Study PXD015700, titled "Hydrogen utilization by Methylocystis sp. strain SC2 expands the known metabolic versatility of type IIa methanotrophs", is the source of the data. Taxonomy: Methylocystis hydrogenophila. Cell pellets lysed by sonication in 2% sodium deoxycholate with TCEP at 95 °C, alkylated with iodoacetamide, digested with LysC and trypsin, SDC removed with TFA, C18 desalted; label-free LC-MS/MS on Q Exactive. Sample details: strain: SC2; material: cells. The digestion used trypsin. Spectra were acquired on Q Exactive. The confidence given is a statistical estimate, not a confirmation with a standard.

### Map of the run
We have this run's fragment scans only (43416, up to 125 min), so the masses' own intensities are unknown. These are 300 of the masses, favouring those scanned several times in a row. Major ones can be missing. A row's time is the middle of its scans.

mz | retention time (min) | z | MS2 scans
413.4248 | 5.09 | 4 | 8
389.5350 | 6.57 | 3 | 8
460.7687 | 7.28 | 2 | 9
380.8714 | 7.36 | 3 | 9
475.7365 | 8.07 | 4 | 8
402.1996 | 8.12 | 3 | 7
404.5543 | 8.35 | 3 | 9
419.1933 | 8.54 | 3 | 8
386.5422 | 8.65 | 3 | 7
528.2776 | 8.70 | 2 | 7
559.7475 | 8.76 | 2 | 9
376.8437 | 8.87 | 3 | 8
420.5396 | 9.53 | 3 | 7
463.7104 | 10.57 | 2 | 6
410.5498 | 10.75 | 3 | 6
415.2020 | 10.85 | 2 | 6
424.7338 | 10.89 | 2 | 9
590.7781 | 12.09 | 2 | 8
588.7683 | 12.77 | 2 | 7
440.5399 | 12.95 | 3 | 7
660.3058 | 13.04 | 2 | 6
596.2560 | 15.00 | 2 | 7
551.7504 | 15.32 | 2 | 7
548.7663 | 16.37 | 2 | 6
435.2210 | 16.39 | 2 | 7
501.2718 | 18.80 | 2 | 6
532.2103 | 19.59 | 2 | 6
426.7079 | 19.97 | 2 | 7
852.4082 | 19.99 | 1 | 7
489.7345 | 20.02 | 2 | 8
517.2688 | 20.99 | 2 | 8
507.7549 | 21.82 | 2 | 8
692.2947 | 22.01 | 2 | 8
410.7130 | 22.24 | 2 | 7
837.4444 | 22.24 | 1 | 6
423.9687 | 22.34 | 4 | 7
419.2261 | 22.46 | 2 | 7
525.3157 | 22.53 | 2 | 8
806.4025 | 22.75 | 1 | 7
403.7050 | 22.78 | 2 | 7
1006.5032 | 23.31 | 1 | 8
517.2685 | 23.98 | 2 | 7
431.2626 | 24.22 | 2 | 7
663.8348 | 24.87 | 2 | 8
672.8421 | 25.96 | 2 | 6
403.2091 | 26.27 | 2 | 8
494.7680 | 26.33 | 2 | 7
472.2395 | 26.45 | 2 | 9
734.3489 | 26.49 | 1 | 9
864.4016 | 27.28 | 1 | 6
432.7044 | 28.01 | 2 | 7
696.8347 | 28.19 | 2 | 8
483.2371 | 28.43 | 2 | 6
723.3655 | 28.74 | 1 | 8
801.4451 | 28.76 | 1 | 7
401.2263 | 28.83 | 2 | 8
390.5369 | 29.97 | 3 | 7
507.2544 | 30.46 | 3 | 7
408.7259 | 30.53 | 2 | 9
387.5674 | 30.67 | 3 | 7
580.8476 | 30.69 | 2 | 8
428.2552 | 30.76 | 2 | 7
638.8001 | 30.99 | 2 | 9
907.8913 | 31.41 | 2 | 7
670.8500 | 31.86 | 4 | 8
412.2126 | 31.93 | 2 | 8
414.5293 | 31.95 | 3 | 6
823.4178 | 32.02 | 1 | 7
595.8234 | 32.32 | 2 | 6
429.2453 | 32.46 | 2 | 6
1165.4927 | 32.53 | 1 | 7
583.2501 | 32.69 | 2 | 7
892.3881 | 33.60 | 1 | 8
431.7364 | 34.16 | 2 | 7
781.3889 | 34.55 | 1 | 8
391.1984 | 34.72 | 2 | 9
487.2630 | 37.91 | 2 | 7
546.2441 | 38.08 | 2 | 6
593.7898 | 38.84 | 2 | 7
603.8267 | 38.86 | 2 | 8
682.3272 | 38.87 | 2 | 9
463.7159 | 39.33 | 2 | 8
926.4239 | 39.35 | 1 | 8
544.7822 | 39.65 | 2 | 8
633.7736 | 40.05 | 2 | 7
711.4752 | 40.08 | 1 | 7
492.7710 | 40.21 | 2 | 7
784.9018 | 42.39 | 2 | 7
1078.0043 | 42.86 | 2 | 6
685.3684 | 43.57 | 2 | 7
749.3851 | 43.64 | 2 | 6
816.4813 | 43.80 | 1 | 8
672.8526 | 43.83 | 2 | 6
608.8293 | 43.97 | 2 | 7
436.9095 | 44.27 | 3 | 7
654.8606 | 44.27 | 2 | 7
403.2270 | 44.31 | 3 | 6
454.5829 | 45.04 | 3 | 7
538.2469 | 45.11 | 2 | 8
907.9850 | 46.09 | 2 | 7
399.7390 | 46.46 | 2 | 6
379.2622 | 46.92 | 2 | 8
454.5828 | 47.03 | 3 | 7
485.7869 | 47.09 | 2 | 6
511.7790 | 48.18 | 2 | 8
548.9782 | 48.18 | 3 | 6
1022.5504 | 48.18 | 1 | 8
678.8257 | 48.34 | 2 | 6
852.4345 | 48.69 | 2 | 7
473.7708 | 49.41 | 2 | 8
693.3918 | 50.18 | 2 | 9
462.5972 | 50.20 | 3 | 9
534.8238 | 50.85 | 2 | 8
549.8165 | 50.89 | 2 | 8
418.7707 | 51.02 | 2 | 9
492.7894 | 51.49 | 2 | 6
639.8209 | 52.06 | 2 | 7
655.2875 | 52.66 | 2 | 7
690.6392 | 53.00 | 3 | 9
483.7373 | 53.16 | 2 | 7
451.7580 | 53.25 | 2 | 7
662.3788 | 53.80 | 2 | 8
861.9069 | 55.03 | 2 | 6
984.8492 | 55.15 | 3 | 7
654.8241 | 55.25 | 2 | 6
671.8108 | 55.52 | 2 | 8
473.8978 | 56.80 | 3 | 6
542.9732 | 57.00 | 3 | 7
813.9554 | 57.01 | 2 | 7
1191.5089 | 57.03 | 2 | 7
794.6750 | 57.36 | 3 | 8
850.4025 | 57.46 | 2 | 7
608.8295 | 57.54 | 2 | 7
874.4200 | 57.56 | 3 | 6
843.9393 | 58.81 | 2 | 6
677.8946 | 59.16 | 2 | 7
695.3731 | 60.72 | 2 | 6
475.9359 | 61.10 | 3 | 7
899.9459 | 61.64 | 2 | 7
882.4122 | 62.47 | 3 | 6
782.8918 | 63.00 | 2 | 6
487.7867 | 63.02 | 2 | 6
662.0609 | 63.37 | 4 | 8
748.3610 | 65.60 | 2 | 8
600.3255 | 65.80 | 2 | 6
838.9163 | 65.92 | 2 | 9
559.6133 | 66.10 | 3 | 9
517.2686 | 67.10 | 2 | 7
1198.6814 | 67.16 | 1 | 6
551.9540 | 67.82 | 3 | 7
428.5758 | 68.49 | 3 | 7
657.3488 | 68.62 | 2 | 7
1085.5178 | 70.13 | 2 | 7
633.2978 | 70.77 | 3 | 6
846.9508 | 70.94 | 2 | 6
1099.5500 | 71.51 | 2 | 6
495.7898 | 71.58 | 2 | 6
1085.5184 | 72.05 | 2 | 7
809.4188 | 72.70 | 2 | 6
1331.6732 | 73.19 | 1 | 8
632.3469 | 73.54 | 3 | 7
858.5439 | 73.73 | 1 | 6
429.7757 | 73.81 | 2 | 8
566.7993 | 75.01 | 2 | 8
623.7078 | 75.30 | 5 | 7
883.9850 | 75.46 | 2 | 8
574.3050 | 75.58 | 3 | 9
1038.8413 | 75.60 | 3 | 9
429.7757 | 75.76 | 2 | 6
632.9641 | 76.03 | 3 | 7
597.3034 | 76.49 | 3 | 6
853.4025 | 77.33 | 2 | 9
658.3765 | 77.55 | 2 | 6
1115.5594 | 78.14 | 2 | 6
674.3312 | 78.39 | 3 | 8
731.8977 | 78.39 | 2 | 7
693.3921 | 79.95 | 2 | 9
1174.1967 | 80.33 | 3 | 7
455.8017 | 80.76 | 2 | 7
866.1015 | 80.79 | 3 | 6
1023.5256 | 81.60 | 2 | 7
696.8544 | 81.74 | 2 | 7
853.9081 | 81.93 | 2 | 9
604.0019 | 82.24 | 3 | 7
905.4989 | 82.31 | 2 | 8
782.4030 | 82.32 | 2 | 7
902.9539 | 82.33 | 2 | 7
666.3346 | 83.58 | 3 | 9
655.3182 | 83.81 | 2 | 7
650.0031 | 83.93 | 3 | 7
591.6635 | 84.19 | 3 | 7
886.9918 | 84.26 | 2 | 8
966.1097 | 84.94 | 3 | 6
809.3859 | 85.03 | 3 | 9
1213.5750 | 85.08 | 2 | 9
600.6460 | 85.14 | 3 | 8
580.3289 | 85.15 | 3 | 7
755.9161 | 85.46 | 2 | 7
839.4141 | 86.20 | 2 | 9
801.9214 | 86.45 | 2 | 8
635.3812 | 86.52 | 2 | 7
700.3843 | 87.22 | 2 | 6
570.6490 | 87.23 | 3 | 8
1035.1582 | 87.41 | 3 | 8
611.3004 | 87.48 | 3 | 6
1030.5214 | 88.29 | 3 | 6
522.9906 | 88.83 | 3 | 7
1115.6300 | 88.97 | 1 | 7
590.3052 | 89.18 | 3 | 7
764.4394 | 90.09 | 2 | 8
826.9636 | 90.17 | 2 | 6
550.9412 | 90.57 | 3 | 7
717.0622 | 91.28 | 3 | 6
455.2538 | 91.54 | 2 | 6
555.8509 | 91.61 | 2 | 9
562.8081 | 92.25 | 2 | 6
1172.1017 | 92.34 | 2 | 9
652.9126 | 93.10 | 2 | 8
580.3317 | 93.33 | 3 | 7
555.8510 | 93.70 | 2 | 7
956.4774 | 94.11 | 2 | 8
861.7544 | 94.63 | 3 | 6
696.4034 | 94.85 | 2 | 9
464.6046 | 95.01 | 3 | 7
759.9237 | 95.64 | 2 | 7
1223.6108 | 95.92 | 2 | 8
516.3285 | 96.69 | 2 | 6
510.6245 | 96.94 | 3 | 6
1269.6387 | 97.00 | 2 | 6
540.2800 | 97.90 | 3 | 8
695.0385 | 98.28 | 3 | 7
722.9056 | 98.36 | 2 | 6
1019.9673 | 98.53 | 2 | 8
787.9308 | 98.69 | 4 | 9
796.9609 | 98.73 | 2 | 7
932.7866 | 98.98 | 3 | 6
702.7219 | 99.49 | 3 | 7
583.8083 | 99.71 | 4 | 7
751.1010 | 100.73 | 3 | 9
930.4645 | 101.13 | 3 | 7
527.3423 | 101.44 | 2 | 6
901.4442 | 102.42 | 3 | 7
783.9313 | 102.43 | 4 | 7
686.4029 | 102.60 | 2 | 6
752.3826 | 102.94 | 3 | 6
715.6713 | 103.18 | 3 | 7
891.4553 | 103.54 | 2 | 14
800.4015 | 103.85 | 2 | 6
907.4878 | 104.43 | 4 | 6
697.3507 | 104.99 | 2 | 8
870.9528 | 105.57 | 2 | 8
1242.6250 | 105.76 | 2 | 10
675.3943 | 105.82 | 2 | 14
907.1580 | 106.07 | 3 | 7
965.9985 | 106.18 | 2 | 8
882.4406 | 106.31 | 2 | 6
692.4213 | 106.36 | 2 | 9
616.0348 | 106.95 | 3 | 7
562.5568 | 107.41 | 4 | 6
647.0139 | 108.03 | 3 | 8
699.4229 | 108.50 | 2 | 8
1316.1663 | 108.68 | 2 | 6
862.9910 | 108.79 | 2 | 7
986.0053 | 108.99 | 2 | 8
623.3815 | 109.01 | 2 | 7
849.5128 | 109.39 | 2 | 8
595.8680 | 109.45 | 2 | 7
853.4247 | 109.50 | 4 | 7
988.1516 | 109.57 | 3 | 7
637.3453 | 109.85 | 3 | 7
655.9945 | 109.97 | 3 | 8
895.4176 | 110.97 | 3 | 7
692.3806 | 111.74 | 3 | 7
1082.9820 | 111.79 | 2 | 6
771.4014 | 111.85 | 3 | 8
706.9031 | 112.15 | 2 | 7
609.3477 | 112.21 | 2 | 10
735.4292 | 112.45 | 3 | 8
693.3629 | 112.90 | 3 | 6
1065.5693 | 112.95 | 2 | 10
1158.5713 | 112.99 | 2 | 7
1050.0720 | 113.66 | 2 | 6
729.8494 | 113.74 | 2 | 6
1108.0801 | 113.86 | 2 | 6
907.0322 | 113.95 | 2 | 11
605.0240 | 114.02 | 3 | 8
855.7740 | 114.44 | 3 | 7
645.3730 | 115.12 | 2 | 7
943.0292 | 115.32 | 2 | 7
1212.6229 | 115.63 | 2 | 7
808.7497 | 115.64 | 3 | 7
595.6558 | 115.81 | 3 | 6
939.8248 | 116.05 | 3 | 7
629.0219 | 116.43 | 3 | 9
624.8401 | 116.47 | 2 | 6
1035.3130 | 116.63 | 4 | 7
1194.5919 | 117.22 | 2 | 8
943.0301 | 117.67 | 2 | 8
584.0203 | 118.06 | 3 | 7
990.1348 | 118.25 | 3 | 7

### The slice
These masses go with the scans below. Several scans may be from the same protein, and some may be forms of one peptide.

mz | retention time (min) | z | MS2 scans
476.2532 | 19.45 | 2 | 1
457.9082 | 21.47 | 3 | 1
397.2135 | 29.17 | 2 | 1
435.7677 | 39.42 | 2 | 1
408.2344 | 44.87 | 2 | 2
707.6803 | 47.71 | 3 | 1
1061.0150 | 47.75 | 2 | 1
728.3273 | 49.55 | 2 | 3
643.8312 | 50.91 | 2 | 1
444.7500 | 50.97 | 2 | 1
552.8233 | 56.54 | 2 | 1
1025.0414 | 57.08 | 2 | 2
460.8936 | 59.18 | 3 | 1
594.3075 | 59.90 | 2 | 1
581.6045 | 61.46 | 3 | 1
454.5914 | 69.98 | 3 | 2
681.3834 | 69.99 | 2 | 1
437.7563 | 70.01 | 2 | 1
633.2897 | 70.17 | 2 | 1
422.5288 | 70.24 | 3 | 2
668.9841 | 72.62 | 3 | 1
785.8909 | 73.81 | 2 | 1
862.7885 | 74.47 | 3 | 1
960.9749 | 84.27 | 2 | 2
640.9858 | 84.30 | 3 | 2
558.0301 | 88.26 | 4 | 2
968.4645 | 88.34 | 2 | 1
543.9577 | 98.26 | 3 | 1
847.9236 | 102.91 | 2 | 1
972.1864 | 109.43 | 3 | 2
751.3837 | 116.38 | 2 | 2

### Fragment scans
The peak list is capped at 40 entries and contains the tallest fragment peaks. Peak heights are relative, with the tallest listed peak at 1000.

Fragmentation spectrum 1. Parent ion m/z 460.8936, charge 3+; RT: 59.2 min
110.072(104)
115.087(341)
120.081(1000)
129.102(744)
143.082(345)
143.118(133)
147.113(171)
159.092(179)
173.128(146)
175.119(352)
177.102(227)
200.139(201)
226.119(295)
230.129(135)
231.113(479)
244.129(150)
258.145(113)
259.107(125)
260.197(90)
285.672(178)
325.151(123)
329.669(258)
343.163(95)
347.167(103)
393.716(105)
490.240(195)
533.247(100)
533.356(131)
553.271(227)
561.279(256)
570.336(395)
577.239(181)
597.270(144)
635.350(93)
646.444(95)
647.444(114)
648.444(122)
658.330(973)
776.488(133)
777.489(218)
Call: QFGFDKPAWER (0.99)
From: Microcin C ABC transporter permease YejB (F7D13_02650, A0ABX6EED7, Methylocystis rosea)
Ions assigned: 120.081 -> F immonium; 159.092 -> W immonium; 175.119 -> y_1; 244.129 -> internal DK; 259.107 -> b_2-NH3; 329.669 -> y_5++; 393.716 -> y_6++; 490.240 -> y_3; 553.271 -> y_9++; 561.279 -> y_4; 577.239 -> b_5-H2O; 658.330 -> y_5

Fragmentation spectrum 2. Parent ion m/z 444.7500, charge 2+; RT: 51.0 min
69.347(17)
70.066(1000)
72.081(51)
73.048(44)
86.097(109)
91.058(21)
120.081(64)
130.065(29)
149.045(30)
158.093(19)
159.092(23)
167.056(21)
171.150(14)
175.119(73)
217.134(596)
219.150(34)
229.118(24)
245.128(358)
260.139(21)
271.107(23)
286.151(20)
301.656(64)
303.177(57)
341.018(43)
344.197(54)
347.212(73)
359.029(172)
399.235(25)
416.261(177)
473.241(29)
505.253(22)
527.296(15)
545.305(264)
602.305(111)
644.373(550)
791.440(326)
Call: PFVEIGAR (0.99)
From: Biotin carboxyl carrier protein of acetyl-CoA carboxylase (accB, A0ABX6ENR2, Methylocystis rosea)
Ions assigned: 70.066 -> P immonium; 72.081 -> V immonium; 86.097 -> L/I immonium; 120.081 -> F immonium; 158.093 -> y_1-NH3; 175.119 -> y_1; 217.134 -> a_2; 229.118 -> internal VE; 245.128 -> b_2; 286.151 -> y_3-NH3; 303.177 -> y_3; 344.197 -> b_3; 399.235 -> y_4-NH3; 416.261 -> y_4; 473.241 -> b_4; 527.296 -> y_5-H2O; 545.305 -> y_5; 644.373 -> y_6; 791.440 -> y_7

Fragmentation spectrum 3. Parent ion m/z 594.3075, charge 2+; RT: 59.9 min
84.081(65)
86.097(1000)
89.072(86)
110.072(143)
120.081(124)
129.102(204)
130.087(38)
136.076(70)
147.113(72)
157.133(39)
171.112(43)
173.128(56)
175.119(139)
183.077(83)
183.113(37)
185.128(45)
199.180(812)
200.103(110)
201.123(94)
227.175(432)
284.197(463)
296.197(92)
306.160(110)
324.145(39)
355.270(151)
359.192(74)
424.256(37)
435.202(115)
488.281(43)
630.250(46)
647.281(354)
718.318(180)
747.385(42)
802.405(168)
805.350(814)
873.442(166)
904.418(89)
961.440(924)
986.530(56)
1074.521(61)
Call: LLGVSAPDEMR (0.99)
From: Arginine--tRNA ligase (argS, A0A3G8M647, Methylocystis rosea)
Ions assigned: 86.097 -> L/I immonium; 171.112 -> internal LG; 175.119 -> y_1; 199.180 -> a_2; 227.175 -> b_2; 284.197 -> b_3; 306.160 -> y_2; 324.145 -> y_5++; 435.202 -> y_3; 630.250 -> y_5-NH3; 647.281 -> y_5; 718.318 -> y_6; 805.350 -> y_7; 904.418 -> y_8; 961.440 -> y_9; 1074.521 -> y_10

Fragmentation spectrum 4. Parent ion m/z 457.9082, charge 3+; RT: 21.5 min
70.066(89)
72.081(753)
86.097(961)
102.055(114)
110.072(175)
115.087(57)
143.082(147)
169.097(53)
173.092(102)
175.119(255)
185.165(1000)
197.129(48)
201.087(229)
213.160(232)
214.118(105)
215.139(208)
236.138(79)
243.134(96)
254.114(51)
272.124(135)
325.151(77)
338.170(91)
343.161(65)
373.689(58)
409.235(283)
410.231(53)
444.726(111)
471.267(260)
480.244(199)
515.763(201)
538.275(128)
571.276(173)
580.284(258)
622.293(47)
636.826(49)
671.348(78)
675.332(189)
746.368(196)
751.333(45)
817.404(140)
Call: VIEAAAAAHEPHR (0.99)
From: Arginine--tRNA ligase (argS, A0A3G8M647, Methylocystis rosea)
Ions assigned: 70.066 -> P immonium; 72.081 -> V immonium; 86.097 -> L/I immonium; 102.055 -> E immonium; 110.072 -> H immonium; 115.087 -> internal AA-CO; 143.082 -> internal AA; 173.092 -> internal EA-CO; 175.119 -> y_1; 185.165 -> a_2; 201.087 -> internal EA; 213.160 -> b_2; 214.118 -> internal AAA; 215.139 -> internal IE-CO; 243.134 -> internal IE; 254.114 -> internal EAA-H2O; 272.124 -> internal EAA; 338.170 -> y_5++; 343.161 -> internal EAAA; 373.689 -> y_6++; 409.235 -> y_3; 444.726 -> y_8++; 480.244 -> y_9++; 515.763 -> y_10++; 538.275 -> y_4; 571.276 -> y_11-H2O++; 580.284 -> y_11++; 636.826 -> y_12++; 675.332 -> y_5; 746.368 -> y_6; 817.404 -> y_7

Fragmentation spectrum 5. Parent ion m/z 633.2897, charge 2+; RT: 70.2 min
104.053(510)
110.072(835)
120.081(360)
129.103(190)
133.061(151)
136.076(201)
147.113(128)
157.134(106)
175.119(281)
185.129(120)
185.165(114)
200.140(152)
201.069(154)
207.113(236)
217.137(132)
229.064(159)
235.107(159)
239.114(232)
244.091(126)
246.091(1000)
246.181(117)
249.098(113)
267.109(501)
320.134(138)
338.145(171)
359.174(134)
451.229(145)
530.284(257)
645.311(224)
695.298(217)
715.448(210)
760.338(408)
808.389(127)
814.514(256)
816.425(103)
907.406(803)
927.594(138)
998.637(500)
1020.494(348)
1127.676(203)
Call: MNIFDDFHAR (0.99)
From: Arginine--tRNA ligase (argS, A0A3G8M647, Methylocystis rosea)
Ions assigned: 104.053 -> M immonium; 110.072 -> H immonium; 120.081 -> F immonium; 175.119 -> y_1; 229.064 -> b_2-NH3; 246.091 -> b_2; 359.174 -> b_3; 530.284 -> y_4; 645.311 -> y_5; 760.338 -> y_6; 907.406 -> y_7; 1020.494 -> y_8
Apparently also in the isolation window: HEAIVALATALR, 2+, precursor 632.87. Ions: 267.109 -> b_2; 338.145 -> b_3; 451.229 -> b_4; 715.448 -> y_7; 814.514 -> y_8; 927.594 -> y_9; 998.637 -> y_10; 1127.676 -> y_11

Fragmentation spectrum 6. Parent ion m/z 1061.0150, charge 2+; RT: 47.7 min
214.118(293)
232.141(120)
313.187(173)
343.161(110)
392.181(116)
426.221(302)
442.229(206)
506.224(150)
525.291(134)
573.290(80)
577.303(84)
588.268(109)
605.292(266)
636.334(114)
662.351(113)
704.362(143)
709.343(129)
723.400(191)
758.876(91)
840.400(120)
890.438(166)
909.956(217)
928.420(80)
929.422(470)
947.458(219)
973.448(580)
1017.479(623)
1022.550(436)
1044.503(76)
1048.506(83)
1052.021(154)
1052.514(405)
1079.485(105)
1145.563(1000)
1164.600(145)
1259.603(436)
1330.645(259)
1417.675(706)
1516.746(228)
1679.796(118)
Call: VNVEYVSANPTGPMHVGHGR (0.99)
From: Arginine--tRNA ligase (argS, A0A3G8M647, Methylocystis rosea)
Ions assigned: 214.118 -> b_2; 232.141 -> y_2; 313.187 -> b_3; 343.161 -> internal NVE; 392.181 -> internal VEY; 426.221 -> y_4; 442.229 -> b_4; 506.224 -> internal NVEY; 525.291 -> y_5; 573.290 -> y_11++; 588.268 -> b_5-NH3; 605.292 -> b_5; 662.351 -> y_6; 704.362 -> b_6; 709.343 -> y_14++; 758.876 -> y_15++; 840.400 -> y_16++; 890.438 -> y_8; 947.458 -> y_9; 1048.506 -> y_10; 1052.021 -> p-H2O++; 1052.514 -> p-NH3++; 1145.563 -> y_11; 1259.603 -> y_12; 1330.645 -> y_13; 1417.675 -> y_14; 1516.746 -> y_15; 1679.796 -> y_16

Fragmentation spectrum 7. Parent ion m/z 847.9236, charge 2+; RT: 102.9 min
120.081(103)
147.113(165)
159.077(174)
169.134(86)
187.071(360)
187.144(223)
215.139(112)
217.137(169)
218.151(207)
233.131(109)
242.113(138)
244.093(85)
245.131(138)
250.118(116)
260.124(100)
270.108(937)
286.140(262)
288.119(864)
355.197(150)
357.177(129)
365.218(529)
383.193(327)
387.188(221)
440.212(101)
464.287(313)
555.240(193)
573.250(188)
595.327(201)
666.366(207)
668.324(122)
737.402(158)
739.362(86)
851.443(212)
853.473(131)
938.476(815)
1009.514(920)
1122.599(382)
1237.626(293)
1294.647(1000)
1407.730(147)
Call: DATLGDLASNAAMVFAK (0.99)
From: Arginine--tRNA ligase (argS, A0A3G8M647, Methylocystis rosea)
Ions assigned: 120.081 -> F immonium; 147.113 -> y_1; 159.077 -> a_2; 187.071 -> b_2; 187.144 -> internal TL-CO; 215.139 -> internal TL; 218.151 -> y_2; 260.124 -> a_3; 270.108 -> b_3-H2O; 286.140 -> internal LGD; 288.119 -> b_3; 357.177 -> internal GDLA; 365.218 -> y_3; 383.193 -> b_4-H2O; 387.188 -> internal TLGD; 440.212 -> b_5-H2O; 464.287 -> y_4; 555.240 -> b_6-H2O; 573.250 -> b_6; 595.327 -> y_5; 666.366 -> y_6; 668.324 -> b_7-H2O; 737.402 -> y_7; 739.362 -> b_8-H2O; 851.443 -> y_8; 938.476 -> y_9; 1009.514 -> y_10; 1122.599 -> y_11; 1237.626 -> y_12; 1294.647 -> y_13; 1407.730 -> y_14

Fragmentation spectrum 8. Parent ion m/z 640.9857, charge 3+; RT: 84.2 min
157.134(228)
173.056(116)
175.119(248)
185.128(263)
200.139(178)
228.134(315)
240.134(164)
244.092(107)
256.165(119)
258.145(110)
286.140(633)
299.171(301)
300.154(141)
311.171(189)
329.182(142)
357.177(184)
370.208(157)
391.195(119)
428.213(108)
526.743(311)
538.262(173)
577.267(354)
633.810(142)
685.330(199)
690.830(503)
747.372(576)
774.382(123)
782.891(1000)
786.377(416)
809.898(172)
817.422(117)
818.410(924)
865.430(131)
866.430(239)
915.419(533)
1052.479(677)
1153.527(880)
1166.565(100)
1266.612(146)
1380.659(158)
Call: GDLAALNITHETFFSER (0.99)
From: Arginine--tRNA ligase (argS, A0A3G8M647, Methylocystis rosea)
Ions assigned: 157.134 -> internal LA-CO; 173.056 -> b_2; 175.119 -> y_1; 185.128 -> internal LA; 200.139 -> internal LN-CO; 228.134 -> internal LN; 256.165 -> internal LAA; 258.145 -> a_3; 286.140 -> b_3; 299.171 -> internal ALN; 300.154 -> internal DLA; 329.182 -> a_4; 357.177 -> b_4; 370.208 -> internal AALN; 391.195 -> y_3; 428.213 -> b_5; 526.743 -> y_8++; 538.262 -> y_4; 577.267 -> y_9++; 633.810 -> y_10++; 685.330 -> y_5; 690.830 -> y_11++; 747.372 -> y_12++; 774.382 -> y_13-NH3++; 782.891 -> y_13++; 786.377 -> y_6; 809.898 -> y_14-NH3++; 818.410 -> y_14++; 866.430 -> y_15-NH3++; 915.419 -> y_7; 1052.479 -> y_8; 1153.527 -> y_9; 1266.612 -> y_10; 1380.659 -> y_11

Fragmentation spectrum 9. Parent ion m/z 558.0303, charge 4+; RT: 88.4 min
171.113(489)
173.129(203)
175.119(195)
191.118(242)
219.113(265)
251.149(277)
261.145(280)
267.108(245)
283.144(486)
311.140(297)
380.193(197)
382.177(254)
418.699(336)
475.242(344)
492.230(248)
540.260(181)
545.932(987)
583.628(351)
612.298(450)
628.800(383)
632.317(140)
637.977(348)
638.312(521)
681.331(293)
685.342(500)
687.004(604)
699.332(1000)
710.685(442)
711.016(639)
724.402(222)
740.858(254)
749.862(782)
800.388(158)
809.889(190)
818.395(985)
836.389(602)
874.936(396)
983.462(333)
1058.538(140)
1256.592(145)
Call: VAFYLHELSSVFHSHWNR (0.99)
From: Arginine--tRNA ligase (argS, A0A3G8M647, Methylocystis rosea)
Ions assigned: 171.113 -> b_2; 175.119 -> y_1; 191.118 -> internal AF-CO; 219.113 -> internal AF; 251.149 -> internal LH; 267.108 -> internal HE; 283.144 -> internal FY-CO; 311.140 -> internal FY; 380.193 -> internal LHE; 382.177 -> internal AFY; 418.699 -> y_6++; 475.242 -> y_3; 492.230 -> y_7++; 545.932 -> y_13+++; 583.628 -> y_14+++; 612.298 -> y_4; 628.800 -> y_10++; 637.977 -> y_15+++; 638.312 -> y_15+++ isotope; 681.331 -> y_5-H2O; 685.342 -> y_11++; 687.004 -> y_16+++; 699.332 -> y_5; 710.685 -> y_17+++; 711.016 -> y_17+++ isotope; 740.858 -> y_12-H2O++; 749.862 -> y_12++; 809.889 -> y_13-NH3++; 818.395 -> y_13++; 836.389 -> y_6; 874.936 -> y_14++; 983.462 -> y_7; 1256.592 -> y_10

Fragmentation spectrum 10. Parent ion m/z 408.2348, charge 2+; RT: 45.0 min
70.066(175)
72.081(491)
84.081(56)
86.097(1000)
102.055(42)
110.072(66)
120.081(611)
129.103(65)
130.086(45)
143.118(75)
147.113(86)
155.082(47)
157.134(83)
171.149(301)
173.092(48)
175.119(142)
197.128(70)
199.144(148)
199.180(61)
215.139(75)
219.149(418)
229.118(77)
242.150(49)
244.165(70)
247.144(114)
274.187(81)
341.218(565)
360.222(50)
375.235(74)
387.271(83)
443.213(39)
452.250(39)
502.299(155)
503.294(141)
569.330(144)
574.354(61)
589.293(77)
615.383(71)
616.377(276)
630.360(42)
Call: FVVEPPK (0.95)
From: Arginine--tRNA ligase (argS, A0A3G8M647, Methylocystis rosea)
Ions assigned: 70.066 -> P immonium; 72.081 -> V immonium; 84.081 -> K-NH3 immonium; 102.055 -> E immonium; 120.081 -> F immonium; 129.103 -> y_1-H2O; 130.086 -> y_1-NH3; 147.113 -> y_1; 171.149 -> internal VV-CO; 199.144 -> internal VV; 219.149 -> a_2; 229.118 -> internal VE; 244.165 -> y_2; 247.144 -> b_2; 341.218 -> y_3; 452.250 -> y_4-H2O; 569.330 -> y_5

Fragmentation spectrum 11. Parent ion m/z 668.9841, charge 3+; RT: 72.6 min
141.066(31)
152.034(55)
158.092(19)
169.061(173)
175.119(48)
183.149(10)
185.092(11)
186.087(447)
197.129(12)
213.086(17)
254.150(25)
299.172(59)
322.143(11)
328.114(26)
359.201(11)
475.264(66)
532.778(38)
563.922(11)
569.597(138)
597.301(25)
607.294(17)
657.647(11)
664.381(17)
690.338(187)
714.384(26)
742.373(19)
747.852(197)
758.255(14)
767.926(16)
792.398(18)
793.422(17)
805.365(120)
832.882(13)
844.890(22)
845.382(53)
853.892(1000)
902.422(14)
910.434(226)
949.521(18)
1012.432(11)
Call: GQLPDDWEDREQTLFR (0.99)
From: Arginine--tRNA ligase (argS, A0A3G8M647, Methylocystis rosea)
Ions assigned: 158.092 -> a_2; 169.061 -> b_2-NH3; 175.119 -> y_1; 185.092 -> internal PD-CO; 186.087 -> b_2; 213.086 -> internal PD; 299.172 -> b_3; 328.114 -> internal PDD; 475.264 -> y_7++; 532.778 -> y_8++; 569.597 -> y_13+++; 597.301 -> y_9++; 607.294 -> y_14+++; 664.381 -> y_5; 690.338 -> y_10++; 747.852 -> y_11++; 793.422 -> y_6; 805.365 -> y_12++; 844.890 -> y_13-H2O++; 845.382 -> y_13-NH3++; 853.892 -> y_13++; 910.434 -> y_14++; 949.521 -> y_7

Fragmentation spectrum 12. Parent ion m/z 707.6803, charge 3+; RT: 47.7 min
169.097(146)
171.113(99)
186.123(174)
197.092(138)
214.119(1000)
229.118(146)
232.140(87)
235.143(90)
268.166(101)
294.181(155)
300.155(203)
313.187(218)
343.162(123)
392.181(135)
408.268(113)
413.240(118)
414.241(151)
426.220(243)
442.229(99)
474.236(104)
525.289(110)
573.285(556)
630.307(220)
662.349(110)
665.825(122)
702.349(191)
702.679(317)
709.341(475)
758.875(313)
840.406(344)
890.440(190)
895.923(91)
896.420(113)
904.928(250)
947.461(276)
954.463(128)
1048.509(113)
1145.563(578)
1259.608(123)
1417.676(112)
Same neutral mass as scan 6, at another charge and at about the same time. Shared peaks include that scan's y_10, y_11, y_11++, y_12, y_14, y_14++, y_15++ and y_16++.
Call: VNVEYVSANPTGPMHVGHGR (0.99)
From: Arginine--tRNA ligase (argS, A0A3G8M647, Methylocystis rosea)
Ions assigned: 186.123 -> a_2; 197.092 -> b_2-NH3; 214.119 -> b_2; 229.118 -> internal VE; 232.140 -> y_2; 313.187 -> b_3; 343.162 -> internal NVE; 392.181 -> internal VEY; 426.220 -> y_4; 442.229 -> b_4; 474.236 -> y_9++; 525.289 -> y_5; 573.285 -> y_11++; 630.307 -> y_12++; 662.349 -> y_6; 665.825 -> y_13++; 709.341 -> y_14++; 758.875 -> y_15++; 840.406 -> y_16++; 890.440 -> y_8; 895.923 -> y_17-H2O++; 896.420 -> y_17-NH3++; 904.928 -> y_17++; 947.461 -> y_9; 954.463 -> y_18++; 1048.509 -> y_10; 1145.563 -> y_11; 1259.608 -> y_12; 1417.676 -> y_14

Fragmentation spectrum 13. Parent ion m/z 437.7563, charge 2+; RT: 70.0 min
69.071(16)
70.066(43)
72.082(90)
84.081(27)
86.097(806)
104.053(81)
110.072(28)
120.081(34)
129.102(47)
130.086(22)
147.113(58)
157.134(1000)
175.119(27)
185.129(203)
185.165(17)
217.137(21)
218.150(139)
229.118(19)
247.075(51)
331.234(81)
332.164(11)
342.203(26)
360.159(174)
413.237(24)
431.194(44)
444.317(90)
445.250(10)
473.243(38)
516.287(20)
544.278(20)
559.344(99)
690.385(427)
Call: AIMDILAK (0.99)
From: L-aspartate oxidase (EHO51_06215, A0A3G8M3X8, Methylocystis rosea)
Ions assigned: 84.081 -> K-NH3 immonium; 86.097 -> L/I immonium; 104.053 -> M immonium; 129.102 -> y_1-H2O; 130.086 -> y_1-NH3; 147.113 -> y_1; 157.134 -> a_2; 185.129 -> b_2; 218.150 -> y_2; 229.118 -> internal DI; 247.075 -> internal MD; 331.234 -> y_3; 342.203 -> internal DIL; 360.159 -> internal IMD; 413.237 -> internal DILA; 431.194 -> b_4; 444.317 -> y_4; 473.243 -> internal IMDI; 516.287 -> a_5; 544.278 -> b_5; 559.344 -> y_5; 690.385 -> y_6

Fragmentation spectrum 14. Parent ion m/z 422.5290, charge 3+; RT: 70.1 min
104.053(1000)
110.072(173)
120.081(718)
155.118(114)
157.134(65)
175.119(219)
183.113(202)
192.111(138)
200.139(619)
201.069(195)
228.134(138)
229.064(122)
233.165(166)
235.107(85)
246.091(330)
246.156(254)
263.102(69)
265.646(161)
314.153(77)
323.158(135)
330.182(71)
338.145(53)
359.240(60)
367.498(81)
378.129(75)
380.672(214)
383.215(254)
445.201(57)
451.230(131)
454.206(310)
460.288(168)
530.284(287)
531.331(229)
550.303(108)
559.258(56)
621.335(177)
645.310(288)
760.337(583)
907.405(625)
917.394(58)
The same neutral mass as scan 5, at another charge and at about the same time. The peaks in common include that scan's b_2, y_1, y_4, y_5, y_6 and y_7.
Call: MNIFDDFHAR (0.99)
From: Arginine--tRNA ligase (argS, A0A3G8M647, Methylocystis rosea)
Ions assigned: 104.053 -> M immonium; 110.072 -> H immonium; 120.081 -> F immonium; 175.119 -> y_1; 192.111 -> y_3++; 200.139 -> internal NI-CO; 228.134 -> internal NI; 229.064 -> b_2-NH3; 235.107 -> internal FD-CO; 246.091 -> b_2; 246.156 -> y_2; 263.102 -> internal FD; 265.646 -> y_4++; 314.153 -> y_5-H2O++; 323.158 -> y_5++; 378.129 -> internal FDD; 380.672 -> y_6++; 383.215 -> y_3; 445.201 -> y_7-H2O++; 454.206 -> y_7++; 530.284 -> y_4; 559.258 -> y_9-NH3++; 645.310 -> y_5; 760.337 -> y_6; 907.405 -> y_7

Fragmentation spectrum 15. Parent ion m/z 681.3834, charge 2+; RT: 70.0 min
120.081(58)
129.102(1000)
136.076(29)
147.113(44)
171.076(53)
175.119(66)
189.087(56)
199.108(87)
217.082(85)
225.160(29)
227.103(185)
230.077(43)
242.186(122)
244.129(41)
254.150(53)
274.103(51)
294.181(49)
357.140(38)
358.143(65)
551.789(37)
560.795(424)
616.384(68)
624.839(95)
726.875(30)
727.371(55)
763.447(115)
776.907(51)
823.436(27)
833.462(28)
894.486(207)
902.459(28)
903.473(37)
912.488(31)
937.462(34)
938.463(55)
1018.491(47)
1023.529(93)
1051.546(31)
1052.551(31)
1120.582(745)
Call: LKPEMFTQVLR (0.99)
From: Arginine--tRNA ligase (argS, A0A3G8M647, Methylocystis rosea)
Ions assigned: 120.081 -> F immonium; 175.119 -> y_1; 199.108 -> internal PE-CO; 225.160 -> b_2-NH3; 227.103 -> internal PE; 242.186 -> b_2; 358.143 -> internal PEM; 551.789 -> y_9-H2O++; 560.795 -> y_9++; 616.384 -> y_5; 624.839 -> y_10++; 763.447 -> y_6; 894.486 -> y_7; 1023.529 -> y_8; 1120.582 -> y_9

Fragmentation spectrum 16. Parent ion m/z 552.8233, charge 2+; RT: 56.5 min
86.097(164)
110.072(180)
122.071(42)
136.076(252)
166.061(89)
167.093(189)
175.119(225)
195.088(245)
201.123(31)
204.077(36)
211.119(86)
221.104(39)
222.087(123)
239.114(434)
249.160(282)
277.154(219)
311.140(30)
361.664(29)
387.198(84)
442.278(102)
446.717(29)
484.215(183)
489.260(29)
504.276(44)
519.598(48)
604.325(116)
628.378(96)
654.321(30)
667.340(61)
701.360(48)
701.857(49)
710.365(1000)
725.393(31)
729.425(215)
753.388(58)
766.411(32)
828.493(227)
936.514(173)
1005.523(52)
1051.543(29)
Call: YLVTSVPVAR (0.99)
From: Magnesium transporter (F7D13_11520, A0ABX6ELH7, Methylocystis rosea)
Ions assigned: 86.097 -> L/I immonium; 136.076 -> Y immonium; 175.119 -> y_1; 249.160 -> a_2; 277.154 -> b_2; 442.278 -> y_4; 628.378 -> y_6; 729.425 -> y_7; 828.493 -> y_8

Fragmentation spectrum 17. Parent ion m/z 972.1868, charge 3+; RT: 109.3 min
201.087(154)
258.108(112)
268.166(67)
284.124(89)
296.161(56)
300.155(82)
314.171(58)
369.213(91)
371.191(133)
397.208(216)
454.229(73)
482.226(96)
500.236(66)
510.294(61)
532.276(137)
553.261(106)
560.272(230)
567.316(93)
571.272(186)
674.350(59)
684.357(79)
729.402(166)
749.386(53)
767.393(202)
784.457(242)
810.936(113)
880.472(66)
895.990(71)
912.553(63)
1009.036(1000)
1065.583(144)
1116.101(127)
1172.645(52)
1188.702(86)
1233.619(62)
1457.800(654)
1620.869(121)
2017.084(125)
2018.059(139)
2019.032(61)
Call: EALGEAITIPEGLYPGDYLKPVGEALAK (0.99)
From: Arginine--tRNA ligase (argS, A0A3G8M647, Methylocystis rosea)
Ions assigned: 201.087 -> b_2; 258.108 -> internal GEA; 284.124 -> internal PEG; 296.161 -> b_3-H2O; 300.155 -> internal LGE; 314.171 -> b_3; 371.191 -> b_4; 397.208 -> internal IPEG; 454.229 -> internal PVGEA; 482.226 -> b_5-H2O; 500.236 -> b_5; 553.261 -> b_6-H2O; 560.272 -> internal PEGLY; 567.316 -> internal PVGEAL; 571.272 -> b_6; 674.350 -> internal PGDYLK; 684.357 -> b_7; 729.402 -> y_14++; 767.393 -> b_8-H2O; 784.457 -> y_8; 810.936 -> y_15++; 880.472 -> b_9-H2O; 895.990 -> y_17++; 912.553 -> y_9; 1009.036 -> y_19++; 1065.583 -> y_20++; 1116.101 -> y_21++; 1172.645 -> y_22++; 1188.702 -> y_11; 1457.800 -> y_14; 1620.869 -> y_15

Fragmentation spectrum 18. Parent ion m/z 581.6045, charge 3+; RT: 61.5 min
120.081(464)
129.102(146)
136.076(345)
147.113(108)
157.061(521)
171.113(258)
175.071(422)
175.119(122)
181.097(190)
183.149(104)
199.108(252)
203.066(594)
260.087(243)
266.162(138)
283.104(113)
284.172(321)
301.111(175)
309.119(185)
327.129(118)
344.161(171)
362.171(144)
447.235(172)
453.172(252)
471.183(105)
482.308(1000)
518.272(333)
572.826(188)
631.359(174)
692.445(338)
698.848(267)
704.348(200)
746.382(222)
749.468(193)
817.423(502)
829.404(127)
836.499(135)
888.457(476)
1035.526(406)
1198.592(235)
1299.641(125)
Call: SDGSPTYFAADIAYHK (0.99)
From: Arginine--tRNA ligase (argS, A0A3G8M647, Methylocystis rosea)
Ions assigned: 120.081 -> F immonium; 129.102 -> y_1-H2O; 136.076 -> Y immonium; 147.113 -> y_1; 171.113 -> internal PT-CO; 175.071 -> a_2; 181.097 -> internal PT-H2O; 199.108 -> internal PT; 203.066 -> b_2; 260.087 -> b_3; 266.162 -> y_2-H2O; 284.172 -> y_2; 344.161 -> internal PTY-H2O; 362.171 -> internal PTY; 447.235 -> y_3; 518.272 -> y_4; 631.359 -> y_5; 698.848 -> y_12++; 746.382 -> y_6; 817.423 -> y_7; 888.457 -> y_8; 1035.526 -> y_9; 1198.592 -> y_10; 1299.641 -> y_11

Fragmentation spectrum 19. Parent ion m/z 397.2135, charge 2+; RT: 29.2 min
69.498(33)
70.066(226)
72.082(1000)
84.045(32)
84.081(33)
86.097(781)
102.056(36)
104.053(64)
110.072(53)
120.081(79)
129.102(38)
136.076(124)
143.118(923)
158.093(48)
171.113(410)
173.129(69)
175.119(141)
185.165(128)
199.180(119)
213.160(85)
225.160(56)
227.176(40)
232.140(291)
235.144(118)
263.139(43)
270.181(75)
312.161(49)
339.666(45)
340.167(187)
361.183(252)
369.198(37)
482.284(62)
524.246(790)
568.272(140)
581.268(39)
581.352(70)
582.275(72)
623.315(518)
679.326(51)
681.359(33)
Call: GLVYEGR (0.98)
From: Arginine--tRNA ligase (argS, A0A3G8M647, Methylocystis rosea)
Ions assigned: 72.082 -> V immonium; 84.045 -> E-H2O immonium; 86.097 -> L/I immonium; 102.056 -> E immonium; 136.076 -> Y immonium; 143.118 -> a_2; 158.093 -> y_1-NH3; 171.113 -> b_2; 175.119 -> y_1; 185.165 -> internal LV-CO; 213.160 -> internal LV; 232.140 -> y_2; 235.144 -> internal VY-CO; 263.139 -> internal VY; 270.181 -> b_3; 312.161 -> y_5++; 361.183 -> y_3; 524.246 -> y_4; 623.315 -> y_5

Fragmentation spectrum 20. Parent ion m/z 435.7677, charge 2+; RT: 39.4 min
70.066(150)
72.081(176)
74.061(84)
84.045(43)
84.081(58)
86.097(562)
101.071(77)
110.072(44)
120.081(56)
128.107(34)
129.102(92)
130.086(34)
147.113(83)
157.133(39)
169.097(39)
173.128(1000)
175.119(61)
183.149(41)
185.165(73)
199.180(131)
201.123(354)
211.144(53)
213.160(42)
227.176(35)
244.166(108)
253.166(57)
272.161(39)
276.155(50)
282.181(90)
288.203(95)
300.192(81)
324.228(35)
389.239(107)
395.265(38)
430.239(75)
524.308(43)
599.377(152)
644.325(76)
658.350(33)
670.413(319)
Call: TVAPIIEK (0.98)
From: Urea ABC transporter substrate-binding protein (F7D13_12120, A0ABX6EK52, Methylocystis rosea)
Ions assigned: 70.066 -> P immonium; 72.081 -> V immonium; 74.061 -> a_1; 84.045 -> E-H2O immonium; 84.081 -> K-NH3 immonium; 86.097 -> L/I immonium; 129.102 -> y_1-H2O; 130.086 -> y_1-NH3; 147.113 -> y_1; 169.097 -> internal AP; 173.128 -> a_2; 183.149 -> internal PI-CO; 199.180 -> internal II-CO; 201.123 -> b_2; 211.144 -> internal PI; 227.176 -> internal II; 244.166 -> a_3; 272.161 -> b_3; 276.155 -> y_2; 282.181 -> internal API; 300.192 -> y_5++; 324.228 -> internal PII; 389.239 -> y_3; 395.265 -> internal APII; 599.377 -> y_5; 670.413 -> y_6

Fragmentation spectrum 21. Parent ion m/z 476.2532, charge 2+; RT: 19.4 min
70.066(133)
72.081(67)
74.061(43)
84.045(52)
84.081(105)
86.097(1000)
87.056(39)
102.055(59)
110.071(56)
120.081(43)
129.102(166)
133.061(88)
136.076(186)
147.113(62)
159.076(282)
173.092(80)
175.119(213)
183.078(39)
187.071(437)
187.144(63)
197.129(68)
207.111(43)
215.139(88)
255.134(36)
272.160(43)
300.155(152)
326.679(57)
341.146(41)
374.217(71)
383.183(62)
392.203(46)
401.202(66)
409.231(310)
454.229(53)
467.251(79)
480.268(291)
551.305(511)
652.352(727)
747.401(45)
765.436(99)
Call: DALTAAPHR (0.99)
From: Magnesium transporter (F7D13_11520, A0ABX6ELH7, Methylocystis rosea)
Ions assigned: 70.066 -> P immonium; 74.061 -> T immonium; 86.097 -> L/I immonium; 110.071 -> H immonium; 159.076 -> a_2; 173.092 -> internal TA; 175.119 -> y_1; 187.071 -> b_2; 187.144 -> internal LT-CO; 197.129 -> internal LT-H2O; 215.139 -> internal LT; 272.160 -> a_3; 300.155 -> b_3; 326.679 -> y_6++; 374.217 -> y_7-H2O++; 392.203 -> y_3-NH3; 401.202 -> b_4; 409.231 -> y_3; 454.229 -> b_5-H2O; 467.251 -> p-H2O++; 480.268 -> y_4; 551.305 -> y_5; 652.352 -> y_6; 765.436 -> y_7

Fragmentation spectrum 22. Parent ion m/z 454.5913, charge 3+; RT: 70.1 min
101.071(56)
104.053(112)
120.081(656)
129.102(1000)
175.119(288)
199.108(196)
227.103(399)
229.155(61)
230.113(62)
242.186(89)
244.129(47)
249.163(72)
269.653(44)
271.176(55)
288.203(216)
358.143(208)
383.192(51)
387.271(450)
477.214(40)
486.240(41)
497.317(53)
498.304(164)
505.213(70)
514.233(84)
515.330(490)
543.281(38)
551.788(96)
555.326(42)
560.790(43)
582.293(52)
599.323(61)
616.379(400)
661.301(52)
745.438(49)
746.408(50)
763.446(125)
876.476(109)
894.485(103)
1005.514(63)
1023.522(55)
Same neutral mass as scan 15, at another charge and at about the same time. The peaks in common include scan 15's b_2, y_1, y_5, y_6, y_7, y_8 and y_9++.
Call: LKPEMFTQVLR (0.98)
From: Arginine--tRNA ligase (argS, A0A3G8M647, Methylocystis rosea)
Ions assigned: 101.071 -> Q immonium; 104.053 -> M immonium; 120.081 -> F immonium; 175.119 -> y_1; 199.108 -> internal PE-CO; 227.103 -> internal PE; 230.113 -> internal TQ; 242.186 -> b_2; 271.176 -> y_2-NH3; 288.203 -> y_2; 358.143 -> internal PEM; 387.271 -> y_3; 486.240 -> internal KPEM; 497.317 -> y_4-H2O; 498.304 -> y_4-NH3; 505.213 -> internal PEMF; 515.330 -> y_4; 551.788 -> y_9-H2O++; 560.790 -> y_9++; 582.293 -> b_5-NH3; 599.323 -> b_5; 616.379 -> y_5; 745.438 -> y_6-H2O; 763.446 -> y_6; 876.476 -> y_7-H2O; 894.485 -> y_7; 1005.514 -> y_8-H2O; 1023.522 -> y_8

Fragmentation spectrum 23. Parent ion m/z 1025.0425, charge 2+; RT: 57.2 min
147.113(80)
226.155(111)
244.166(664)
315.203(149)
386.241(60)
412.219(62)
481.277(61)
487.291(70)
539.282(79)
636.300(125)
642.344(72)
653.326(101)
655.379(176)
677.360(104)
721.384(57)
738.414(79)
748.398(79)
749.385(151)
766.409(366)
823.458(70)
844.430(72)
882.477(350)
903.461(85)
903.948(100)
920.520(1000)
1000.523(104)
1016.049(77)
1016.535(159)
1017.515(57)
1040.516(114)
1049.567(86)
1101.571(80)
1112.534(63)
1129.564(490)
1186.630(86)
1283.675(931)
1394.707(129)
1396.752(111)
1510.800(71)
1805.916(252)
Call: no peptide assigned

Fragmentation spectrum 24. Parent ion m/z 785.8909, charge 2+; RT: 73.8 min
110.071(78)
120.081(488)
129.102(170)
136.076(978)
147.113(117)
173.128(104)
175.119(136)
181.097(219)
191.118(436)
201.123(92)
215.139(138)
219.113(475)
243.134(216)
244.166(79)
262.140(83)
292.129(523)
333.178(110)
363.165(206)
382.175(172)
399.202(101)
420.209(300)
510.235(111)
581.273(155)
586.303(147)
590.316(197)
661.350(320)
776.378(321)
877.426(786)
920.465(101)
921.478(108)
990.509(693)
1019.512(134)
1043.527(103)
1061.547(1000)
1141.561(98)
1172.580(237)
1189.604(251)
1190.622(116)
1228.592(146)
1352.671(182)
Call: AFYQALTDAGLSADK (0.99)
From: Urea ABC transporter substrate-binding protein (F7D13_12120, A0ABX6EK52, Methylocystis rosea)
Ions assigned: 120.081 -> F immonium; 129.102 -> y_1-H2O; 136.076 -> Y immonium; 147.113 -> y_1; 173.128 -> internal LS-CO; 191.118 -> a_2; 201.123 -> internal LS; 215.139 -> internal LT; 219.113 -> b_2; 262.140 -> y_2; 292.129 -> internal YQ; 333.178 -> y_3; 363.165 -> internal YQA; 382.175 -> b_3; 420.209 -> y_4; 510.235 -> b_4; 581.273 -> b_5; 586.303 -> y_12-H2O++; 590.316 -> y_6; 661.350 -> y_7; 776.378 -> y_8; 877.426 -> y_9; 990.509 -> y_10; 1061.547 -> y_11; 1172.580 -> y_12-NH3; 1189.604 -> y_12; 1352.671 -> y_13

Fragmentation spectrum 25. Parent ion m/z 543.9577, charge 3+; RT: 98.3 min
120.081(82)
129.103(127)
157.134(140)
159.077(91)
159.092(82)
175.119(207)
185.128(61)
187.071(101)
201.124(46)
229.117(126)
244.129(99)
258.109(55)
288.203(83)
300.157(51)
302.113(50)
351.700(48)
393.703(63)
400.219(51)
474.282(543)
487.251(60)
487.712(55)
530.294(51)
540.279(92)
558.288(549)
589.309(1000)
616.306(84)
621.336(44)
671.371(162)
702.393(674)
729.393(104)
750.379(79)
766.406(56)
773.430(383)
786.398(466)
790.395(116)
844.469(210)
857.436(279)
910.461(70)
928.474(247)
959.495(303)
Call: KDGVSAIDAAIDWLR (0.99)
From: Arginine--tRNA ligase (argS, A0A3G8M647, Methylocystis rosea)
Ions assigned: 157.134 -> internal AI-CO; 159.077 -> internal SA; 159.092 -> W immonium; 175.119 -> y_1; 185.128 -> internal AI; 187.071 -> internal DA; 201.124 -> internal ID-CO; 229.117 -> internal ID; 244.129 -> b_2; 258.109 -> internal DAA; 288.203 -> y_2; 300.157 -> internal AID; 302.113 -> internal DW; 351.700 -> y_5++; 393.703 -> b_8++; 400.219 -> b_4; 474.282 -> y_3; 487.251 -> b_5; 530.294 -> a_6; 540.279 -> b_6-H2O; 558.288 -> b_6; 589.309 -> y_4; 671.371 -> b_7; 702.393 -> y_5; 773.430 -> y_6; 786.398 -> b_8; 844.469 -> y_7; 857.436 -> b_9; 910.461 -> b_10-H2O; 928.474 -> b_10; 959.495 -> y_8

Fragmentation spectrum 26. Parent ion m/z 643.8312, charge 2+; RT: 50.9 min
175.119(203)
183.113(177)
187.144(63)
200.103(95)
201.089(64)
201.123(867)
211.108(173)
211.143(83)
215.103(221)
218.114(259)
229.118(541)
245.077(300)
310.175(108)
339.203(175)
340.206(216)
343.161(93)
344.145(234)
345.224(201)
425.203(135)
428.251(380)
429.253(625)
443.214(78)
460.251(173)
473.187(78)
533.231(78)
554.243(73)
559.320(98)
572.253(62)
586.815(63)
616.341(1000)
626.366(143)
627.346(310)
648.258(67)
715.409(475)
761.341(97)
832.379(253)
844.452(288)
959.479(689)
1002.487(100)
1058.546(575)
Call: EVVDEVGVDAVR (0.99)
From: Arginine--tRNA ligase (argS, A0A3G8M647, Methylocystis rosea)
Ions assigned: 175.119 -> y_1; 201.123 -> a_2; 211.108 -> b_2-H2O; 215.103 -> internal VD; 229.118 -> b_2; 245.077 -> internal DE; 310.175 -> b_3-H2O; 344.145 -> internal VDE; 345.224 -> y_3; 425.203 -> b_4-H2O; 443.214 -> b_4; 460.251 -> y_4; 554.243 -> b_5-H2O; 559.320 -> y_5; 572.253 -> b_5; 616.341 -> y_6; 715.409 -> y_7; 844.452 -> y_8; 959.479 -> y_9; 1058.546 -> y_10
Apparently also in the isolation window: ADVGIALDGDADR, 2+, precursor 644.31. Ions: 343.161 -> b_4; 533.231 -> y_5; 648.258 -> y_6; 761.341 -> y_7; 832.379 -> y_8; 1002.487 -> y_10

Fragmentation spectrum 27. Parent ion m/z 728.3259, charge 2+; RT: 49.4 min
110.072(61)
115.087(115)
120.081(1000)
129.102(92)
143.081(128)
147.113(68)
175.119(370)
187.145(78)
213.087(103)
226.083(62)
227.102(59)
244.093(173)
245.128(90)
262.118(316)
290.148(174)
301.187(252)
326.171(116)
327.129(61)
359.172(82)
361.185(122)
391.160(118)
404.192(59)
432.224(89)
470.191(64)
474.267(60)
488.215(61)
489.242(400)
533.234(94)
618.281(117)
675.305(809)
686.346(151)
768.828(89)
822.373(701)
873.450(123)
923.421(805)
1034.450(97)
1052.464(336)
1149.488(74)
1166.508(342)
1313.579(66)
Call: unassigned

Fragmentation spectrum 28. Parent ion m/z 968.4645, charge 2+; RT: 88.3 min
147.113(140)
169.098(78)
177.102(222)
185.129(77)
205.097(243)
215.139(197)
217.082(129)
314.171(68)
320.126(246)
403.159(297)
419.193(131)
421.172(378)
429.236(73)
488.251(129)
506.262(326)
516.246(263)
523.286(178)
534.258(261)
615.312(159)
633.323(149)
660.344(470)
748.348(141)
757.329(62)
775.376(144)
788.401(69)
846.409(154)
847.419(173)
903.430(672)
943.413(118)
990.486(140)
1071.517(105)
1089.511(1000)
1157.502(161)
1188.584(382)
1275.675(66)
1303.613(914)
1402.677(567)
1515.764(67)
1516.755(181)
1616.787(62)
Call: GFDTLVDVWGADHGGYVK (0.99)
From: Arginine--tRNA ligase (argS, A0A3G8M647, Methylocystis rosea)
Ions assigned: 147.113 -> y_1; 177.102 -> a_2; 205.097 -> b_2; 215.139 -> internal TL; 217.082 -> internal DT; 314.171 -> internal VDV; 320.126 -> b_3; 403.159 -> b_4-H2O; 421.172 -> b_4; 429.236 -> internal DTLV; 506.262 -> y_5-NH3; 516.246 -> b_5-H2O; 523.286 -> y_5; 534.258 -> b_5; 615.312 -> b_6-H2O; 633.323 -> b_6; 660.344 -> y_6; 748.348 -> b_7; 775.376 -> y_7; 846.409 -> y_8; 847.419 -> b_8; 903.430 -> y_9; 1089.511 -> y_10; 1188.584 -> y_11; 1303.613 -> y_12; 1402.677 -> y_13; 1515.764 -> y_14; 1616.787 -> y_15

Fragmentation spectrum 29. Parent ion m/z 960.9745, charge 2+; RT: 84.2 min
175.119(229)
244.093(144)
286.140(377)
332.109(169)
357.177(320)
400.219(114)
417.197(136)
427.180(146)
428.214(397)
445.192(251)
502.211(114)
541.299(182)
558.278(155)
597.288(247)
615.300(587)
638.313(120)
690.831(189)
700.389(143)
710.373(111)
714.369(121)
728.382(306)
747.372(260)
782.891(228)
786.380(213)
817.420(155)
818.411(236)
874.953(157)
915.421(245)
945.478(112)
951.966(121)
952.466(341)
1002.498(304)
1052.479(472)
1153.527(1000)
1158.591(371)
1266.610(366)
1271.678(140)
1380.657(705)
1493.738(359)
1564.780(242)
Same neutral mass as scan 8, at another charge and at about the same time. Shared peaks include that scan's y_8, y_9, y_10, y_11, y_11++, y_12++, y_13++ and y_14++.
Call: GDLAALNITHETFFSER (0.99)
From: Arginine--tRNA ligase (argS, A0A3G8M647, Methylocystis rosea)
Ions assigned: 175.119 -> y_1; 286.140 -> b_3; 357.177 -> b_4; 400.219 -> a_5; 428.214 -> b_5; 541.299 -> b_6; 638.313 -> b_7-NH3; 690.831 -> y_11++; 747.372 -> y_12++; 782.891 -> y_13++; 786.380 -> y_6; 818.411 -> y_14++; 874.953 -> y_15++; 915.421 -> y_7; 951.966 -> p-H2O++; 952.466 -> p-NH3++; 1052.479 -> y_8; 1153.527 -> y_9; 1266.610 -> y_10; 1380.657 -> y_11; 1493.738 -> y_12; 1564.780 -> y_13
Apparently also in the isolation window: DQFTSALGVGGAPFAEPTR, 2+, precursor 960.98. Ions: 244.093 -> b_2; 817.420 -> y_7; 945.478 -> y_9; 1002.498 -> y_10; 1158.591 -> y_12; 1271.678 -> y_13

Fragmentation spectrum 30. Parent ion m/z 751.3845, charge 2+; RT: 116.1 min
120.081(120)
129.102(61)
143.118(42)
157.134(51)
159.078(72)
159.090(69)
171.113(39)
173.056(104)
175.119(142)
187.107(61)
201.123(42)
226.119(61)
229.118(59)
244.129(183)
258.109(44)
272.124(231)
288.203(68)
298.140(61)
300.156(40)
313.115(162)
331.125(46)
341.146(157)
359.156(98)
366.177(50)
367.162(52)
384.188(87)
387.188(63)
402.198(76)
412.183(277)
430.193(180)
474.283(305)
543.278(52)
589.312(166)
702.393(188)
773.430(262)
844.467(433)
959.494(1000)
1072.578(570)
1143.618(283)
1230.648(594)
Against scan 25, this peptide measures about 128.10 Da lighter. Recurring here: that scan's y_1, y_2, y_3, y_4, y_5, y_6, y_7 and y_8. Shifted by that mass: that scan's b_4 to 272.124 (b_3 here), b_5 to 359.156 (b_4 here), b_6 to 430.193 (b_5 here), b_7 to 543.278 (b_6 here).
Call: DGVSAIDAAIDWLR (0.99)
From: Arginine--tRNA ligase (argS, A0A3G8M647, Methylocystis rosea)
Ions assigned: 159.078 -> internal SA; 159.090 -> W immonium; 173.056 -> b_2; 175.119 -> y_1; 187.107 -> internal VS; 201.123 -> internal ID-CO; 229.118 -> internal ID; 244.129 -> a_3; 258.109 -> internal DAA; 272.124 -> b_3; 288.203 -> y_2; 300.156 -> internal AID; 341.146 -> b_4-H2O; 359.156 -> b_4; 387.188 -> internal SAID; 402.198 -> a_5; 412.183 -> b_5-H2O; 430.193 -> b_5; 474.283 -> y_3; 543.278 -> b_6; 589.312 -> y_4; 702.393 -> y_5; 773.430 -> y_6; 844.467 -> y_7; 959.494 -> y_8; 1072.578 -> y_9; 1143.618 -> y_10; 1230.648 -> y_11

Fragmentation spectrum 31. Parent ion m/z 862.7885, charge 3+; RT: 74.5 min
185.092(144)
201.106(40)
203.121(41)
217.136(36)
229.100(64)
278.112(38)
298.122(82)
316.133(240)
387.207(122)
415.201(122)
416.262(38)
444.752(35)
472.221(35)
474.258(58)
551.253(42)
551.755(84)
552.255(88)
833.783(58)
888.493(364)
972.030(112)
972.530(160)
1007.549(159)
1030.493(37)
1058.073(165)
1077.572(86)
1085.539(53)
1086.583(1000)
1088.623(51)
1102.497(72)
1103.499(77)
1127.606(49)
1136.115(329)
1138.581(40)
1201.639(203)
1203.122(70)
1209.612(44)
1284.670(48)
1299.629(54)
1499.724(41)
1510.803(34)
Call: SPMVGTAYLRPNPDAKPFVEIGAR (0.90)
From: Biotin carboxyl carrier protein of acetyl-CoA carboxylase (accB, A0ABX6ENR2, Methylocystis rosea)
Ions assigned: 185.092 -> b_2; 201.106 -> internal PM-CO; 229.100 -> internal PM; 298.122 -> b_3-H2O; 316.133 -> b_3; 387.207 -> a_4; 415.201 -> b_4; 416.262 -> y_4; 444.752 -> y_8++; 472.221 -> b_5; 833.783 -> y_23+++; 888.493 -> y_8; 972.030 -> y_17++; 972.530 -> y_17++ isotope; 1007.549 -> y_18++; 1058.073 -> y_19++; 1077.572 -> y_20-H2O++; 1086.583 -> y_20++; 1127.606 -> y_21-NH3++; 1136.115 -> y_21++; 1201.639 -> y_22++; 1499.724 -> b_14; 1510.803 -> y_14

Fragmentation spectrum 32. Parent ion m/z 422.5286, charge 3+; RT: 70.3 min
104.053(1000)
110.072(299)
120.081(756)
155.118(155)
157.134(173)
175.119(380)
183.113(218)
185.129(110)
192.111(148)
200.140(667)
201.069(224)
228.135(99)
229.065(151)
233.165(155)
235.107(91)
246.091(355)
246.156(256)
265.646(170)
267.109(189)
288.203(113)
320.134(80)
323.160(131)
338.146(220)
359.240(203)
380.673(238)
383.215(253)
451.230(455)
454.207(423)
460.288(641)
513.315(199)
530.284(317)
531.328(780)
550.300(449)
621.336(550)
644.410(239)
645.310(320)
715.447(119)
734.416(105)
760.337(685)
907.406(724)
Same neutral mass as scan 5, at another charge and at about the same time. Recurring here: that scan's b_2, y_1, y_4, y_5, y_6 and y_7.
Call: MNIFDDFHAR (0.99)
From: Arginine--tRNA ligase (argS, A0A3G8M647, Methylocystis rosea)
Ions assigned: 104.053 -> M immonium; 110.072 -> H immonium; 120.081 -> F immonium; 175.119 -> y_1; 192.111 -> y_3++; 200.140 -> internal NI-CO; 228.135 -> internal NI; 229.065 -> b_2-NH3; 246.091 -> b_2; 246.156 -> y_2; 265.646 -> y_4++; 323.160 -> y_5++; 380.673 -> y_6++; 383.215 -> y_3; 454.207 -> y_7++; 530.284 -> y_4; 645.310 -> y_5; 760.337 -> y_6; 907.406 -> y_7

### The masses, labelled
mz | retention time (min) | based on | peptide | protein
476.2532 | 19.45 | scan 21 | DALTAAPHR | Magnesium transporter (A0ABX6ELH7)
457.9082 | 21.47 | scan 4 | VIEAAAAAHEPHR | argS
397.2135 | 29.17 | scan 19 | GLVYEGR | argS
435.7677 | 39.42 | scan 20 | TVAPIIEK | Urea ABC transporter substrate-binding protein (A0ABX6EK52)
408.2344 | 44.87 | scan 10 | FVVEPPK | argS
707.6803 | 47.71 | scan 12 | VNVEYVSANPTGPMHVGHGR | argS
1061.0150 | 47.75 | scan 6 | VNVEYVSANPTGPMHVGHGR | argS
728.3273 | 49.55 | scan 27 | unknown | -
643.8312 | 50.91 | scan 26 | EVVDEVGVDAVR | argS
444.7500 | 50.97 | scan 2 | PFVEIGAR | accB
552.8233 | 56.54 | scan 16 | YLVTSVPVAR | Magnesium transporter (A0ABX6ELH7)
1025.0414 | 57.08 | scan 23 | unknown | -
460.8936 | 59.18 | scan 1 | QFGFDKPAWER | Microcin C ABC transporter permease YejB (A0ABX6EED7)
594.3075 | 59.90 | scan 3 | LLGVSAPDEMR | argS
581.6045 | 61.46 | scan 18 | SDGSPTYFAADIAYHK | argS
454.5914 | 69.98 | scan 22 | LKPEMFTQVLR | argS
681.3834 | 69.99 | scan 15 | LKPEMFTQVLR | argS
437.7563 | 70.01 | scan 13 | AIMDILAK | L-aspartate oxidase (A0A3G8M3X8)
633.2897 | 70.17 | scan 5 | MNIFDDFHAR | argS
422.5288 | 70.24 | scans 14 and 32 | MNIFDDFHAR | argS
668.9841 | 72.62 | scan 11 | GQLPDDWEDREQTLFR | argS
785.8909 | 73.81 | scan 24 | AFYQALTDAGLSADK | Urea ABC transporter substrate-binding protein (A0ABX6EK52)
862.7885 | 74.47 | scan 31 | SPMVGTAYLRPNPDAKPFVEIGAR | accB
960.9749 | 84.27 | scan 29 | GDLAALNITHETFFSER | argS
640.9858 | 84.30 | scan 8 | GDLAALNITHETFFSER | argS
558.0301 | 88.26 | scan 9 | VAFYLHELSSVFHSHWNR | argS
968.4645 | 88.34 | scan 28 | GFDTLVDVWGADHGGYVK | argS
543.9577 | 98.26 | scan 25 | KDGVSAIDAAIDWLR | argS
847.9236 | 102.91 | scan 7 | DATLGDLASNAAMVFAK | argS
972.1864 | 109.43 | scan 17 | EALGEAITIPEGLYPGDYLKPVGEALAK | argS
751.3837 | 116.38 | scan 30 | DGVSAIDAAIDWLR | argS

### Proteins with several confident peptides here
- Scans 2 and 31: 2 peptides of Biotin carboxyl carrier protein of acetyl-CoA carboxylase (accB, A0ABX6ENR2, Methylocystis rosea). These scans cover residues 78-101 of its 149 residues.
- Scans 3, 4, 5, 6, 7, 8, 9, 10, 11, 12, 14, 15, 17, 18, 19, 22, 25, 26, 28, 29, 30 and 32: 17 peptides of Arginine--tRNA ligase (argS, A0A3G8M647, Methylocystis rosea). These scans cover residues 1-10, 32-55, 96-106, 130-149, 194-221, 253-269, 275-289, 292-298, 304-319, 334-349, 355-372, 419-430, 515-545 and 583-593 of its 593 residues.
- Scans 16 and 21: 2 peptides of Magnesium transporter (F7D13_11520, A0ABX6ELH7, Methylocystis rosea). These scans cover residues 11-20 and 148-156 of its 322 residues.
- Scans 20 and 24: 2 peptides of Urea ABC transporter substrate-binding protein (F7D13_12120, A0ABX6EK52, Methylocystis rosea). These scans cover residues 135-142 and 255-269 of its 440 residues.